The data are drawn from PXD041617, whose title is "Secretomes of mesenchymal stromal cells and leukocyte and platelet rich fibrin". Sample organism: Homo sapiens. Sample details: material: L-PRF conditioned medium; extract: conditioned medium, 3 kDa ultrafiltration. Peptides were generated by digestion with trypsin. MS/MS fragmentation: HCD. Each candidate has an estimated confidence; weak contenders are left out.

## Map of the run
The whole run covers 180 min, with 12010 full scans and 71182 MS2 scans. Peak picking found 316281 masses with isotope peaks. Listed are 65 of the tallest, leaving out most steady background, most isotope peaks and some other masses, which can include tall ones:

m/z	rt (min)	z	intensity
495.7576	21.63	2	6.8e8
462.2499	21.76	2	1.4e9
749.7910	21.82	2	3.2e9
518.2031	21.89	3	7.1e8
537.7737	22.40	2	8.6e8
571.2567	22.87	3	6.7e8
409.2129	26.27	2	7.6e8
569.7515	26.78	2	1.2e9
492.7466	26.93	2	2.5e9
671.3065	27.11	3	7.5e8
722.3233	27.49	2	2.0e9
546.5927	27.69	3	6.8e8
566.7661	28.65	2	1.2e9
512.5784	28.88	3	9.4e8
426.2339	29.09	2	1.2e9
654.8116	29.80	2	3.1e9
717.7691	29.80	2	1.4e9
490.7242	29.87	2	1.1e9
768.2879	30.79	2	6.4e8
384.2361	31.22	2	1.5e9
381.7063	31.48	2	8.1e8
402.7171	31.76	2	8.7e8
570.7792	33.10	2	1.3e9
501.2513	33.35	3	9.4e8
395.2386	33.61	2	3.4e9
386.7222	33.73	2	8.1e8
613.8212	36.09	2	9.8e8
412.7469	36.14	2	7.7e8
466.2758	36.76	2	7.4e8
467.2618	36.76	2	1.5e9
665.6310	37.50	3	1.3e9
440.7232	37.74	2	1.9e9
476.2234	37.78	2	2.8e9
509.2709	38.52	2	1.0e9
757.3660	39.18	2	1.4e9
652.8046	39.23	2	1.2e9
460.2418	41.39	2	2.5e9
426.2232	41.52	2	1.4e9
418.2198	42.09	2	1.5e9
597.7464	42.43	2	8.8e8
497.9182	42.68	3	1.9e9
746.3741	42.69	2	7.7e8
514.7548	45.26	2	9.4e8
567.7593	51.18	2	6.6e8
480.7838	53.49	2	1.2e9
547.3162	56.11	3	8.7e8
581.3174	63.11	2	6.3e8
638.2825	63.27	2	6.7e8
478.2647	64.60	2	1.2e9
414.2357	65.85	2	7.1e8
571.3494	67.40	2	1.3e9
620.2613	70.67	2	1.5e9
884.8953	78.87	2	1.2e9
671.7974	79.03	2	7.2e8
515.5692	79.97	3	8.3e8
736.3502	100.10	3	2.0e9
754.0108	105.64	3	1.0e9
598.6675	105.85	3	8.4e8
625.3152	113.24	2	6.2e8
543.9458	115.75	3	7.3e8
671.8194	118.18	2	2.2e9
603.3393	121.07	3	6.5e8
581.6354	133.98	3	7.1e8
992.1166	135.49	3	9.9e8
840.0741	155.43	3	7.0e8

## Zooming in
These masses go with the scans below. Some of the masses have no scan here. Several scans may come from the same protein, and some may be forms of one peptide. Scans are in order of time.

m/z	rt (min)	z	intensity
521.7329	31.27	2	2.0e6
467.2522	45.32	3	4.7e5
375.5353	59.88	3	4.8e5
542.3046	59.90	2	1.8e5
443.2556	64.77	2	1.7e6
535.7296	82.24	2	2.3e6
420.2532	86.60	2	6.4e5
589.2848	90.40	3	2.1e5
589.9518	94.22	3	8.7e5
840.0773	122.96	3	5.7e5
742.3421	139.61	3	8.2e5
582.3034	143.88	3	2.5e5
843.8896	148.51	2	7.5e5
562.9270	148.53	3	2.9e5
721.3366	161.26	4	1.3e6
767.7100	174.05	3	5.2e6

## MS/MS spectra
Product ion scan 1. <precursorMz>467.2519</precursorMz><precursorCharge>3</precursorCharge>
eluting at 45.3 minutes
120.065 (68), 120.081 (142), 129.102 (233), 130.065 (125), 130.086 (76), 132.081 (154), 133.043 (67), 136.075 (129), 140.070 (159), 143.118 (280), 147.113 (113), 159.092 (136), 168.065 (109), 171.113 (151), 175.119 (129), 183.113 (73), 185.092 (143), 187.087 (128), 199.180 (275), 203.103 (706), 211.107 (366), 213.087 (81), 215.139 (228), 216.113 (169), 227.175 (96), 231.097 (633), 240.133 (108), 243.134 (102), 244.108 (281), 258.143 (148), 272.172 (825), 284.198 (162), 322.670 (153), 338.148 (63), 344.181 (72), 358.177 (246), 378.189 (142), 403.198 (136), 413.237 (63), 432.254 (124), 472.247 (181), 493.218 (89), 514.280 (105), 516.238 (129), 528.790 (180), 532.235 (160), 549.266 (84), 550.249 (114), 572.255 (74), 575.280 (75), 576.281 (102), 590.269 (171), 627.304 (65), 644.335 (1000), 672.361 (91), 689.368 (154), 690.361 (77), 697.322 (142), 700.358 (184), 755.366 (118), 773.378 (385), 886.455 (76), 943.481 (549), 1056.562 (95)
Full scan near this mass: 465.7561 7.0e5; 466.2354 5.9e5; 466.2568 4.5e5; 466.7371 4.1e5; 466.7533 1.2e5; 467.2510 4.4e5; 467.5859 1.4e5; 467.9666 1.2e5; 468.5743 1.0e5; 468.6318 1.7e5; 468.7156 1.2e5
Fragment annotation:
m/z 129.102: y1-H2O
m/z 130.086: y1-NH3
m/z 143.118: int LG-CO
m/z 147.113: y1
m/z 171.113: int LG
m/z 199.180: int IL-CO
m/z 203.103: a2
m/z 213.087: b2-H2O
m/z 215.139: int EI-CO
m/z 227.175: int IL
m/z 231.097: b2
m/z 243.134: int EI
m/z 258.143: y2-H2O
m/z 284.198: int ILG
m/z 322.670: y5^2
m/z 344.181: b3
m/z 378.189: y6-H2O^2
m/z 413.237: int EILG
m/z 432.254: y3
m/z 472.247: y8^2
m/z 514.280: b5
m/z 528.790: y9^2
m/z 627.304: y5-NH3
m/z 644.335: y5
m/z 755.366: y6-H2O
m/z 773.378: y6
m/z 886.455: y7
m/z 943.481: y8
m/z 1056.562: y9
Best match: TEILGIEPDREK
Chance of being right: 0.99
Close rivals: -

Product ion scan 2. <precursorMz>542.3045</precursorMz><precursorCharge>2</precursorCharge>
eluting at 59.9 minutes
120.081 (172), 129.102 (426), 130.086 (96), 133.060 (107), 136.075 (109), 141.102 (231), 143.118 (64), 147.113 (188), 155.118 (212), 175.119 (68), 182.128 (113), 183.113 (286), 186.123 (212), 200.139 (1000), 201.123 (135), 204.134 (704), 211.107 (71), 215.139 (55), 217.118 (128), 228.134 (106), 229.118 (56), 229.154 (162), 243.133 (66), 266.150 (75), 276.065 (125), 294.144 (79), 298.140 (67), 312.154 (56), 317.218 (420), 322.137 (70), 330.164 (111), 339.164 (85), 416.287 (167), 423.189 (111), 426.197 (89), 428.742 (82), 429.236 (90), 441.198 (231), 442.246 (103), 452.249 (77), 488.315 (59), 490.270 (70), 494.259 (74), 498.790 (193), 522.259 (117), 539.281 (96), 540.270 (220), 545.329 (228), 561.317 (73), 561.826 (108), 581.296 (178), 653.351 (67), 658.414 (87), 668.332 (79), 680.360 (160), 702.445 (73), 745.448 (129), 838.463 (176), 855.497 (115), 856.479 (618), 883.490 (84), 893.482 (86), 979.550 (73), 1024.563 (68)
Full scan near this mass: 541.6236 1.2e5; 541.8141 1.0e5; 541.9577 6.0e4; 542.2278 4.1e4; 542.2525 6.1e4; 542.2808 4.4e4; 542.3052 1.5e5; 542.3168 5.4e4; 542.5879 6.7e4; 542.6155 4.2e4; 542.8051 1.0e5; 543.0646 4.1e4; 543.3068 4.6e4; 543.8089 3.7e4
Fragment annotation:
m/z 129.102: y1-H2O
m/z 130.086: y1-NH3
m/z 147.113: y1
m/z 183.113: int SL-H2O
m/z 186.123: y2-H2O
m/z 200.139: a2
m/z 201.123: int SL
m/z 204.134: y2
m/z 211.107: b2-NH3
m/z 215.139: int LE-CO
m/z 228.134: b2
m/z 229.118: int EV
m/z 243.133: int LE
m/z 294.144: int IQ[-17.0265]S-H2O
m/z 312.154: int IQ[-17.0265]S
m/z 317.218: y3
m/z 322.137: b3-NH3
m/z 330.164: int SLE
m/z 339.164: b3
m/z 416.287: y4
m/z 426.197: b4
m/z 428.742: y8^2
m/z 429.236: int SLEV
m/z 441.198: int Q[-17.0265]SLE
m/z 522.259: b5-NH3
m/z 539.281: b5
m/z 545.329: y5
m/z 658.414: y6
m/z 745.448: y7
m/z 838.463: y8-H2O
m/z 856.479: y8
Best match: NIQ[-17.0265]SLEVIGK
Chance of being right: 0.75
Close rivals: -

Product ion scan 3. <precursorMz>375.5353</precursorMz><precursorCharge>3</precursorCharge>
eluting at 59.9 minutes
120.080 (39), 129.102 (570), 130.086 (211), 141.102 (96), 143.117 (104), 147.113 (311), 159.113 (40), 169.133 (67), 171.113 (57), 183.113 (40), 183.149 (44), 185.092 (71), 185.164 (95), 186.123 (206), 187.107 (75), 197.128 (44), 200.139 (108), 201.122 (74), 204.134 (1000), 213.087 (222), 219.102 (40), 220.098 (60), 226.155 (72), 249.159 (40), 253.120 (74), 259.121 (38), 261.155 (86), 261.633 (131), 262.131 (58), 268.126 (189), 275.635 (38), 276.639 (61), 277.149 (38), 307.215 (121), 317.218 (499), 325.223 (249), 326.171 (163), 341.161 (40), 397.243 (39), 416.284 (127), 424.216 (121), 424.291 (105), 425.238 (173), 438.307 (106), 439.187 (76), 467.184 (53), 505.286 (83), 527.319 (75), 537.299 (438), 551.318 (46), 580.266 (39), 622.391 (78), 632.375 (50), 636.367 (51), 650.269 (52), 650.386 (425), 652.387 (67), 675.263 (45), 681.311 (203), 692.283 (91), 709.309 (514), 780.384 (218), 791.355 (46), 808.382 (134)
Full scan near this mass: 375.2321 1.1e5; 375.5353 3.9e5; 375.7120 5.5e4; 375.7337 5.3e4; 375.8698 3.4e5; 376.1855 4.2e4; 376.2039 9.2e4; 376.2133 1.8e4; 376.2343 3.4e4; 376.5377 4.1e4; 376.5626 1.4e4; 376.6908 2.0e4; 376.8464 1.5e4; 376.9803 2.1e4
Fragment annotation: no assignments
Best match: unidentified

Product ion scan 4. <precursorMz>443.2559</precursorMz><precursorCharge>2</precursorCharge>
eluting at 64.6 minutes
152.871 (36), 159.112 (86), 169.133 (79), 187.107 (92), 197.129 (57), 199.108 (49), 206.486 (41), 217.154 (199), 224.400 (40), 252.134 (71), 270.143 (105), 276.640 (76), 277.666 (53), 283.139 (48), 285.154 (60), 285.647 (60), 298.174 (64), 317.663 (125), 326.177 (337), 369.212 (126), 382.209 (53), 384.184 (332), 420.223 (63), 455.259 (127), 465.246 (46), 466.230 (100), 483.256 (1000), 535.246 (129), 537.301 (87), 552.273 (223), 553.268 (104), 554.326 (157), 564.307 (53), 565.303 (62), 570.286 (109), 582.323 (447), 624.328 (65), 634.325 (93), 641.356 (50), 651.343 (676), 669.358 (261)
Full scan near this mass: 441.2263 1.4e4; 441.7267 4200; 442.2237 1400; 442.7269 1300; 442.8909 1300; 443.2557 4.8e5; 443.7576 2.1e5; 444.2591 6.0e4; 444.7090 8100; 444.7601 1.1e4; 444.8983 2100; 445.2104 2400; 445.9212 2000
Fragment annotation:
m/z 159.112: int VS-CO
m/z 169.133: a2
m/z 187.107: int VS
m/z 197.129: b2
m/z 199.108: int PT
m/z 217.154: y2
m/z 252.134: int PTA-H2O
m/z 270.143: int PTA
m/z 285.154: int ANV
m/z 298.174: b3
m/z 369.212: b4
m/z 384.184: int PTAN
m/z 455.259: a5
m/z 465.246: b5-H2O
m/z 466.230: b5-NH3
m/z 483.256: b5
m/z 554.326: a6
m/z 564.307: b6-H2O
m/z 565.303: b6-NH3
m/z 570.286: int PTANVS
m/z 582.323: b6
m/z 641.356: a7
m/z 651.343: b7-H2O
m/z 669.358: b7
Best match: VPTANVSVV
Chance of being right: 0.95
Close rivals: -

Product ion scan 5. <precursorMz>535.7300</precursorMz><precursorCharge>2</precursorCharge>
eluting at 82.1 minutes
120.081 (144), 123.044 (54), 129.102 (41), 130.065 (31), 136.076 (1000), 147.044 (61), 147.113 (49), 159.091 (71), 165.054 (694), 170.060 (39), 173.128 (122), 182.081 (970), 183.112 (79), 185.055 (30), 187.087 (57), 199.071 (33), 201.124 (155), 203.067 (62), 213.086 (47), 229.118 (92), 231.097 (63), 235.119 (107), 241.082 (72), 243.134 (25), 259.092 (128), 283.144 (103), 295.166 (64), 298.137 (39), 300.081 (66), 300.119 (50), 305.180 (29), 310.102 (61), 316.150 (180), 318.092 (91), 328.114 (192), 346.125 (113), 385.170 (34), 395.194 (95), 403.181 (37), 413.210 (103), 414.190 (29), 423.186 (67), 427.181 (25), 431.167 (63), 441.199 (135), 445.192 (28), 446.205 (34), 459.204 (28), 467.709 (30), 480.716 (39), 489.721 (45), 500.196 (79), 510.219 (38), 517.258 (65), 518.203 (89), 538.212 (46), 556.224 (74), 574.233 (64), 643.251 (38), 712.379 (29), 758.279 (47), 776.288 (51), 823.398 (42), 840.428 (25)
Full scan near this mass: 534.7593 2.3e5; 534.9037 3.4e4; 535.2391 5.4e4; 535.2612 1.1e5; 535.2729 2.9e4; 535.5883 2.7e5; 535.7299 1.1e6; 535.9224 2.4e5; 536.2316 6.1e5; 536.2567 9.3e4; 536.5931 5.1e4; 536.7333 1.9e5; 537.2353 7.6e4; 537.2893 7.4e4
Fragment annotation:
m/z 136.076: imm(Y)
m/z 173.128: int SL-CO
m/z 182.081: y1
m/z 183.112: int SL-H2O
m/z 185.055: int DS-H2O
m/z 201.124: int SL
m/z 203.067: int DS
m/z 229.118: int LD
m/z 231.097: a2
m/z 241.082: b2-H2O
m/z 259.092: b2
m/z 295.166: y2
m/z 298.137: int SLD-H2O
m/z 300.081: int DSD-H2O
m/z 316.150: int SLD
m/z 318.092: int DSD
m/z 328.114: b3-H2O
m/z 346.125: b3
m/z 403.181: int SLDS
m/z 441.199: b4-H2O
m/z 445.192: int ESLD
m/z 459.204: b4
m/z 556.224: b5-H2O
m/z 574.233: b5
m/z 643.251: b6-H2O
m/z 758.279: b7-H2O
m/z 776.288: b7
Best match: EESLDSDLY
Chance of being right: 0.99
Close rivals: -

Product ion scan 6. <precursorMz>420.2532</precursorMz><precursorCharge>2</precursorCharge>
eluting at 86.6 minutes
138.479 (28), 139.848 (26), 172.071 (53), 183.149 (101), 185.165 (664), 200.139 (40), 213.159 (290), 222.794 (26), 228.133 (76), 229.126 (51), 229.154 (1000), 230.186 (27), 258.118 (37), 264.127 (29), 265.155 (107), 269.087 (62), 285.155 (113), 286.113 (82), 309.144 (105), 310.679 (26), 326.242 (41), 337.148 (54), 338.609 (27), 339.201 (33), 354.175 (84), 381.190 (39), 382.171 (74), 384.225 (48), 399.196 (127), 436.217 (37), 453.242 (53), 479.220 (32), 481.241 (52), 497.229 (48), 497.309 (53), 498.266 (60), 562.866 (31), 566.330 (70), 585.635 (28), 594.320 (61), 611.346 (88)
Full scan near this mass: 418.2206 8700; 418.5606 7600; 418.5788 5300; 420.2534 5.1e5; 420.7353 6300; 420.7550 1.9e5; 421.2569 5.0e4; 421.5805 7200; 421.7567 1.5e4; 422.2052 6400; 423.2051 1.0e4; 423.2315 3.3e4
Fragment annotation:
m/z 172.071: int NG
m/z 185.165: a2
m/z 200.139: int IN-CO
m/z 213.159: b2
m/z 228.133: int IN
m/z 229.154: y2
m/z 285.155: int ING
m/z 286.113: int NGN
m/z 326.242: b3
m/z 384.225: int VING
m/z 399.196: int INGN
m/z 497.229: y5-NH3
m/z 497.309: b5
m/z 594.320: b6-NH3
m/z 611.346: b6
Best match: LVINGNPI
Chance of being right: 0.90
Close rivals: -

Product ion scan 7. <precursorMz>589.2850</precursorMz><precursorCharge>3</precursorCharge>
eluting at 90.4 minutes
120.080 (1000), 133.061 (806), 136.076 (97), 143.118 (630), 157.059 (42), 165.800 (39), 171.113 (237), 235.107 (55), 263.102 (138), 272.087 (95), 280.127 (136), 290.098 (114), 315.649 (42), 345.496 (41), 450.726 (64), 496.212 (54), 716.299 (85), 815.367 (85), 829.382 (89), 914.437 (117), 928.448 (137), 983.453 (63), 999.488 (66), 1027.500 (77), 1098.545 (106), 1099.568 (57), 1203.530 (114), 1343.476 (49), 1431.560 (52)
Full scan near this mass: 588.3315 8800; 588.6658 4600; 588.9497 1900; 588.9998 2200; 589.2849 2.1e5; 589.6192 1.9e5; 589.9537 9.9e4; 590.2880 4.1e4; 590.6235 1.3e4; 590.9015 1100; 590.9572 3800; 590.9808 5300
Fragment annotation:
m/z 120.080: imm(F)
m/z 133.061: y1
m/z 136.076: imm(Y)
m/z 143.118: a2
m/z 171.113: b2
m/z 263.102: y2-NH3
m/z 272.087: int SSD-H2O
m/z 280.127: y2
m/z 290.098: int SSD
m/z 496.212: int TEHQ
m/z 999.488: b9
m/z 1098.545: b10
Best match: GILGYTEHQVVSSDFN
Chance of being right: 0.90
Close rivals: -

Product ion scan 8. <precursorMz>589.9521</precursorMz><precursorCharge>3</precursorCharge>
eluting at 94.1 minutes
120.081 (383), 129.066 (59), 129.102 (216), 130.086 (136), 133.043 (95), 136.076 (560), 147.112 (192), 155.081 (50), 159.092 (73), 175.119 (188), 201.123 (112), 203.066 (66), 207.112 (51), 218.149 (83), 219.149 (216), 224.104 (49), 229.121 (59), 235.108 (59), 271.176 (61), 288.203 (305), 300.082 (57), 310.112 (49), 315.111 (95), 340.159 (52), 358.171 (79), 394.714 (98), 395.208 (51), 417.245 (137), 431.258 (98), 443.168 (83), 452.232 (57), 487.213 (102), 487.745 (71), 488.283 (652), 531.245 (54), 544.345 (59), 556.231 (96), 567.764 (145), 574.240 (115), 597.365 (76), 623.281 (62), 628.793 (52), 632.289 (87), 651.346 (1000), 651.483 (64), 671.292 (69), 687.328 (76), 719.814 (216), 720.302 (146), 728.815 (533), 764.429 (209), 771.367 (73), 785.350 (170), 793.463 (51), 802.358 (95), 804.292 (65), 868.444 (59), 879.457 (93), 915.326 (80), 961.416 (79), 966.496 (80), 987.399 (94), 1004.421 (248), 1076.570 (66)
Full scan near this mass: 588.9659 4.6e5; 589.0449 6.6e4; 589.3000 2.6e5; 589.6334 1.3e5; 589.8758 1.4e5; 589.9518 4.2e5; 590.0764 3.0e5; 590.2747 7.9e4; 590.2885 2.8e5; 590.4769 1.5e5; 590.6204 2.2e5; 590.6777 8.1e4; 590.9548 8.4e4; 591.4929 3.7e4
Fragment annotation:
m/z 136.076: imm(Y)
m/z 175.119: y1
m/z 201.123: int SL
m/z 203.066: int DS
m/z 235.108: b4-H2O^2
m/z 271.176: y2-NH3
m/z 288.203: y2
m/z 340.159: b3-H2O
m/z 358.171: b3
m/z 417.245: y3
m/z 487.213: b4
m/z 488.283: y4
m/z 556.231: b5-H2O
m/z 574.240: b5
m/z 651.346: y5
m/z 687.328: b6
m/z 764.429: y6
m/z 802.358: b7
m/z 879.457: y7
m/z 966.496: y8
m/z 987.399: b9-NH3
m/z 1004.421: b9
Best match: [+43.0058]-GKEESLDSDLYAELR
Chance of being right: 0.85
Close rivals: -

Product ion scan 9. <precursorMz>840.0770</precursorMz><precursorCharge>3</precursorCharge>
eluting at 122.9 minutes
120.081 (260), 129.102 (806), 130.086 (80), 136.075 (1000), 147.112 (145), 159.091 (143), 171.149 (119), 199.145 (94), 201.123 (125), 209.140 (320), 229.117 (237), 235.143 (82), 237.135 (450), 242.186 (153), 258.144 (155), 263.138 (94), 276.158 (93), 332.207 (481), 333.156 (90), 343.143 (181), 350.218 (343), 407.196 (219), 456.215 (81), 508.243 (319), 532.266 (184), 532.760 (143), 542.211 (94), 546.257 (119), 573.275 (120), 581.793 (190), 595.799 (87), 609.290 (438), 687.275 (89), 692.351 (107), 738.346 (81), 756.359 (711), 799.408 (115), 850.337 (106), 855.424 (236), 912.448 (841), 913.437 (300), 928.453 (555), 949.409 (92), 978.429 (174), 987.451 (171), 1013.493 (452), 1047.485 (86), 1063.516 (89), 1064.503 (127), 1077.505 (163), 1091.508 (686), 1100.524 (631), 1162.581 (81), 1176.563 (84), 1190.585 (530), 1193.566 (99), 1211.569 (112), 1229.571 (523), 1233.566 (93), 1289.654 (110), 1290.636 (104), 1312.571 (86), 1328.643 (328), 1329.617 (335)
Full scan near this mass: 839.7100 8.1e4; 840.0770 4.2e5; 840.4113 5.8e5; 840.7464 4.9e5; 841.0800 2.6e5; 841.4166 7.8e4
Fragment annotation:
m/z 120.081: imm(F)
m/z 129.102: y1-H2O
m/z 130.086: y1-NH3
m/z 136.075: imm(Y)
m/z 147.112: y1
m/z 159.091: imm(W)
m/z 171.149: int VV-CO
m/z 199.145: int VV
m/z 201.123: int VE-CO
m/z 229.117: int VE
m/z 235.143: int YV-CO
m/z 242.186: b2
m/z 258.144: y2-H2O
m/z 263.138: int YV
m/z 276.158: y2
m/z 407.196: y3
m/z 456.215: b9-NH3^2
m/z 508.243: y4
m/z 546.257: b10^2
m/z 595.799: b11^2
m/z 609.290: y5
m/z 738.346: y6-H2O
m/z 756.359: y6
m/z 799.408: b8
m/z 855.424: y7
m/z 912.448: y8
m/z 928.453: b9
m/z 1013.493: y9
m/z 1063.516: a10
m/z 1091.508: b10
m/z 1100.524: y10
m/z 1162.581: a11
m/z 1190.585: b11
m/z 1211.569: y11-H2O
m/z 1229.571: y11
m/z 1289.654: b12
m/z 1328.643: y12
Best match: IKWGDAGAEYVVESTGVFTTMEK
Chance of being right: 0.99
Close rivals: -

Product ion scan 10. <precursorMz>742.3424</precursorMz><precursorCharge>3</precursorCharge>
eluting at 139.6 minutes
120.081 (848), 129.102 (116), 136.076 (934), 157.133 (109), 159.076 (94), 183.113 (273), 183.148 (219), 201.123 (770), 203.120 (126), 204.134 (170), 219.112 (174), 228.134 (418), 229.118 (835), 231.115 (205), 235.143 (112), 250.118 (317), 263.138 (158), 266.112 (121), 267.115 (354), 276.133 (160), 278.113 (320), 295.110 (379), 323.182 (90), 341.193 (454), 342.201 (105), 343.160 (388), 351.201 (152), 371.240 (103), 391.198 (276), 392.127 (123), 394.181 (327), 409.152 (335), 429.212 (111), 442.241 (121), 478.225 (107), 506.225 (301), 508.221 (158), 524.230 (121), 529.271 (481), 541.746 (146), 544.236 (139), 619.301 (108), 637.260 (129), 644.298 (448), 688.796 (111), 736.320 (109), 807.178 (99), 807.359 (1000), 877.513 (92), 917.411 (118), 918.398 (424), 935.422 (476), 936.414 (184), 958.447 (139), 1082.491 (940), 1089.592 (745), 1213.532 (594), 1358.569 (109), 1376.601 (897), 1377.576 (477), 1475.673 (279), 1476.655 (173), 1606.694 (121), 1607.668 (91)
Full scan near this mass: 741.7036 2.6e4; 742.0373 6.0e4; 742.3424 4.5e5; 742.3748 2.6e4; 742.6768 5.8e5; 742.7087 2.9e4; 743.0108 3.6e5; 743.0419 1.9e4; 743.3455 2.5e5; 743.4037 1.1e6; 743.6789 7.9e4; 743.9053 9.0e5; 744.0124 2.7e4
Fragment annotation:
m/z 120.081: imm(F)
m/z 129.102: y1-H2O
m/z 136.076: imm(Y)
m/z 201.123: a2
m/z 203.120: int MV-CO
m/z 204.134: y2
m/z 228.134: int LN
m/z 229.118: b2
m/z 231.115: int MV
m/z 235.143: int VY-CO
m/z 250.118: int NY-CO
m/z 263.138: int VY
m/z 267.115: int YM-CO
m/z 276.133: int FQ
m/z 278.113: int NY
m/z 295.110: int YM
m/z 323.182: y3-H2O
m/z 341.193: y3
m/z 342.201: b3
m/z 343.160: int DLN
m/z 391.198: int LNY
m/z 394.181: int YMV
m/z 409.152: int NYM
m/z 442.241: y4
m/z 506.225: int DLNY
m/z 508.221: int NYMV
m/z 529.271: y5
m/z 541.746: y9^2
m/z 619.301: b5
m/z 644.298: y6
m/z 688.796: y11^2
m/z 807.359: y7
m/z 917.411: y8-H2O
m/z 918.398: y8-NH3
m/z 935.422: y8
m/z 1082.491: y9
m/z 1213.532: y10
m/z 1358.569: y11-H2O
m/z 1376.601: y11
m/z 1475.673: y12
m/z 1606.694: y13
Best match: IDLNYMVYMFQYDSTHGK
Chance of being right: 0.99
Close rivals: -

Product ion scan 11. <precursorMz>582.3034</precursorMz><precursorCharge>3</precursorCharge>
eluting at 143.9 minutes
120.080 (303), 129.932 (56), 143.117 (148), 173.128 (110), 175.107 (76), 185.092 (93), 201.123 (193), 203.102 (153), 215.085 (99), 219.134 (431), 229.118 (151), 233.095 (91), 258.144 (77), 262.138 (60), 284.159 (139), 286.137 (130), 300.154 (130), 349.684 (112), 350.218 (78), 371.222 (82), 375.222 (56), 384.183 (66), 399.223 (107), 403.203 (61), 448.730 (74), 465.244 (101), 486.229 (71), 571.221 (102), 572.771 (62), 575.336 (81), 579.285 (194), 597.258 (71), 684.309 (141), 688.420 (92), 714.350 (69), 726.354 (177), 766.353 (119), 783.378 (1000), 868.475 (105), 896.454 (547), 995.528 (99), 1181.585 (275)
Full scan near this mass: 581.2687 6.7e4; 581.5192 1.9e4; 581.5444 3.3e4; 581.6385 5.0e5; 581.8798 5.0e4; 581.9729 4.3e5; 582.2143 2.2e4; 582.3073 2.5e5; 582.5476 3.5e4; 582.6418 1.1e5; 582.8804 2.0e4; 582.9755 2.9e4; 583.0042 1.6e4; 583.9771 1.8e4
Fragment annotation:
m/z 120.080: imm(F)
m/z 175.107: int TT-CO
m/z 185.092: int TT-H2O
m/z 201.123: y2-H2O
m/z 203.102: int TT
m/z 215.085: int MT-H2O
m/z 219.134: y2
m/z 229.118: int VE
m/z 233.095: int MT
m/z 286.137: int VEG
m/z 300.154: int EGL
m/z 350.218: b3
m/z 399.223: int GIVE
m/z 448.730: b8^2
m/z 465.244: b4
m/z 579.285: b5
m/z 726.354: b6
m/z 766.353: b7-NH3
m/z 783.378: b7
m/z 896.454: b8
m/z 995.528: b9
m/z 1181.585: b11
Best match: VIHDNFGIVEGLMTTV
Chance of being right: 0.99
Close rivals: -

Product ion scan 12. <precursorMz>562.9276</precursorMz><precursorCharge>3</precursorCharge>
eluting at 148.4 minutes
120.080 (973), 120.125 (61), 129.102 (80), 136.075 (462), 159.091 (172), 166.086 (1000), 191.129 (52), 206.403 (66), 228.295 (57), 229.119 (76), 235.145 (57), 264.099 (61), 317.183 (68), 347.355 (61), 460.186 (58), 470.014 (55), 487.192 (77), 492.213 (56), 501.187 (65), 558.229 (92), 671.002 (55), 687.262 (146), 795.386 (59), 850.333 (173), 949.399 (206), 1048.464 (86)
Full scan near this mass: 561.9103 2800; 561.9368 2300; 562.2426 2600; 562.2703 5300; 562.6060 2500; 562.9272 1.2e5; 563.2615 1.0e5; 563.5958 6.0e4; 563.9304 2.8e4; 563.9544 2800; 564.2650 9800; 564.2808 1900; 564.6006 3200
Fragment annotation:
m/z 120.080: imm(F)
m/z 136.075: imm(Y)
m/z 159.091: imm(W)
m/z 166.086: y1
m/z 229.119: int VE
m/z 487.192: b5
m/z 558.229: b6
m/z 850.333: b8
m/z 949.399: b9
m/z 1048.464: b10
Best match: WGDAGAEYVVESTGVF
Chance of being right: 0.90
Close rivals: -

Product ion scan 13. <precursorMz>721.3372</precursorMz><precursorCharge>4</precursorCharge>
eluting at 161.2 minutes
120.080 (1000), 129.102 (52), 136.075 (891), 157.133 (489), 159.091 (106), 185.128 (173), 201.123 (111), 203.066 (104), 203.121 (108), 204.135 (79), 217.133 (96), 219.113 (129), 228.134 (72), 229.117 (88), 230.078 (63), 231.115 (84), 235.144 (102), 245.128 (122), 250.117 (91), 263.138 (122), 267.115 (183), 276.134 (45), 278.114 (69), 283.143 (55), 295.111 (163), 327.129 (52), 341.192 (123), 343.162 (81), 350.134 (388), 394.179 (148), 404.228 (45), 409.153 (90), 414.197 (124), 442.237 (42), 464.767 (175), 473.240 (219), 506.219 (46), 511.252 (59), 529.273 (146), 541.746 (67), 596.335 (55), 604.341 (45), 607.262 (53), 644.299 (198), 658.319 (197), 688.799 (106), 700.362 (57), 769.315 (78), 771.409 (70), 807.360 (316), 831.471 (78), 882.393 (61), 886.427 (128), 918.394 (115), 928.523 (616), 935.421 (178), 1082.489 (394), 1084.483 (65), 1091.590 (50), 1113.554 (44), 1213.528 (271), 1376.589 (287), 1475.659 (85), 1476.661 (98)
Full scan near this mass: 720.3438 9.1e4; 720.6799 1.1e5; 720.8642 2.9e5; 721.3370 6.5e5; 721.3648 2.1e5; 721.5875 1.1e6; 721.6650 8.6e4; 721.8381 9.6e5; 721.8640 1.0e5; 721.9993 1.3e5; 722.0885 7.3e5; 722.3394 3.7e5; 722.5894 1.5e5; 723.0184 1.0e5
Relative to scan 10, this peptide measures about 657.31 Da heavier. The peaks in common include scan 10's y7, y8, y9, y9^2, y10, y11, y11^2 and y12. Moved by the same mass: scan 10's b2 to 886.427 (b8 here).
Fragment annotation:
m/z 120.080: imm(F)
m/z 129.102: y1-H2O
m/z 136.075: imm(Y)
m/z 157.133: a2
m/z 185.128: b2
m/z 201.123: int ID-CO
m/z 203.066: int DS
m/z 203.121: int MV-CO
m/z 204.135: y2
m/z 217.133: int PF-CO
m/z 228.134: int IN
m/z 229.117: int ID
m/z 230.078: int ND
m/z 231.115: int MV
m/z 235.144: int VY-CO
m/z 245.128: int PF
m/z 250.117: int NY-CO
m/z 263.138: int VY
m/z 267.115: int YM-CO
m/z 276.134: int FQ
m/z 278.114: int NY
m/z 295.111: int YM
m/z 327.129: int NDP
m/z 341.192: y3
m/z 343.162: int IND
m/z 394.179: int YMV
m/z 409.153: int NYM
m/z 414.197: b4
m/z 442.237: y4
m/z 473.240: int DPFI
m/z 506.219: int DLNY
m/z 511.252: b5
m/z 529.273: y5
m/z 541.746: y9^2
m/z 607.262: y10^2
m/z 644.299: y6
m/z 658.319: b6
m/z 688.799: y11^2
m/z 700.362: int PFIDLN
m/z 771.409: b7
m/z 807.360: y7
m/z 886.427: b8
m/z 918.394: y8-NH3
m/z 935.421: y8
m/z 1082.489: y9
m/z 1113.554: b10
m/z 1213.528: y10
m/z 1376.589: y11
m/z 1475.659: y12
m/z 1476.661: y12 iso1
Best match: AINDPFIDLNYMVYMFQYDSTHGK
Chance of being right: 0.99
Close rivals: -

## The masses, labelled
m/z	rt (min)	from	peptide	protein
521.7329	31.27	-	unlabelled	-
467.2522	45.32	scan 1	TEILGIEPDREK	TSN
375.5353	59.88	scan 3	unlabelled	-
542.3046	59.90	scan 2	NIQ[-17.0265]SLEVIGK (uncertain)	PPBP, if the peptide is right
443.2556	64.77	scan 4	VPTANVSVV	GAPDH
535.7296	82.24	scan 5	EESLDSDLY	PPBP
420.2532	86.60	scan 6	LVINGNPI	GAPDH (or a close relative)
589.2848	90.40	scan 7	GILGYTEHQVVSSDFN	GAPDH
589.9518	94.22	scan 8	[+43.0058]-GKEESLDSDLYAELR	PPBP
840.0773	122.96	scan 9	IKWGDAGAEYVVESTGVFTTMEK	GAPDH
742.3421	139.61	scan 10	IDLNYMVYMFQYDSTHGK	GAPDH
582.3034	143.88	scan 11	VIHDNFGIVEGLMTTV	GAPDH
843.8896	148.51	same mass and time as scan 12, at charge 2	WGDAGAEYVVESTGVF	GAPDH
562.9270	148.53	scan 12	WGDAGAEYVVESTGVF	GAPDH
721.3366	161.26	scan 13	AINDPFIDLNYMVYMFQYDSTHGK	GAPDH
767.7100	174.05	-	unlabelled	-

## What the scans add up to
- Scans 4, 6, 7, 9, 10, 11, 12 and 13: 8 peptides of Glyceraldehyde-3-phosphate dehydrogenase (GAPDH, P04406). These scans cover residues 32-55, 67-74, 85-107, 163-178, 235-243 and 272-287 of its 335 residues. 1 of the peptides could also come from a close relative.
- Scans 5 and 8: 2 peptides of Platelet basic protein (PPBP, P02775). These scans cover residues 48-62 of its 128 residues. Scan 2 may belong here too.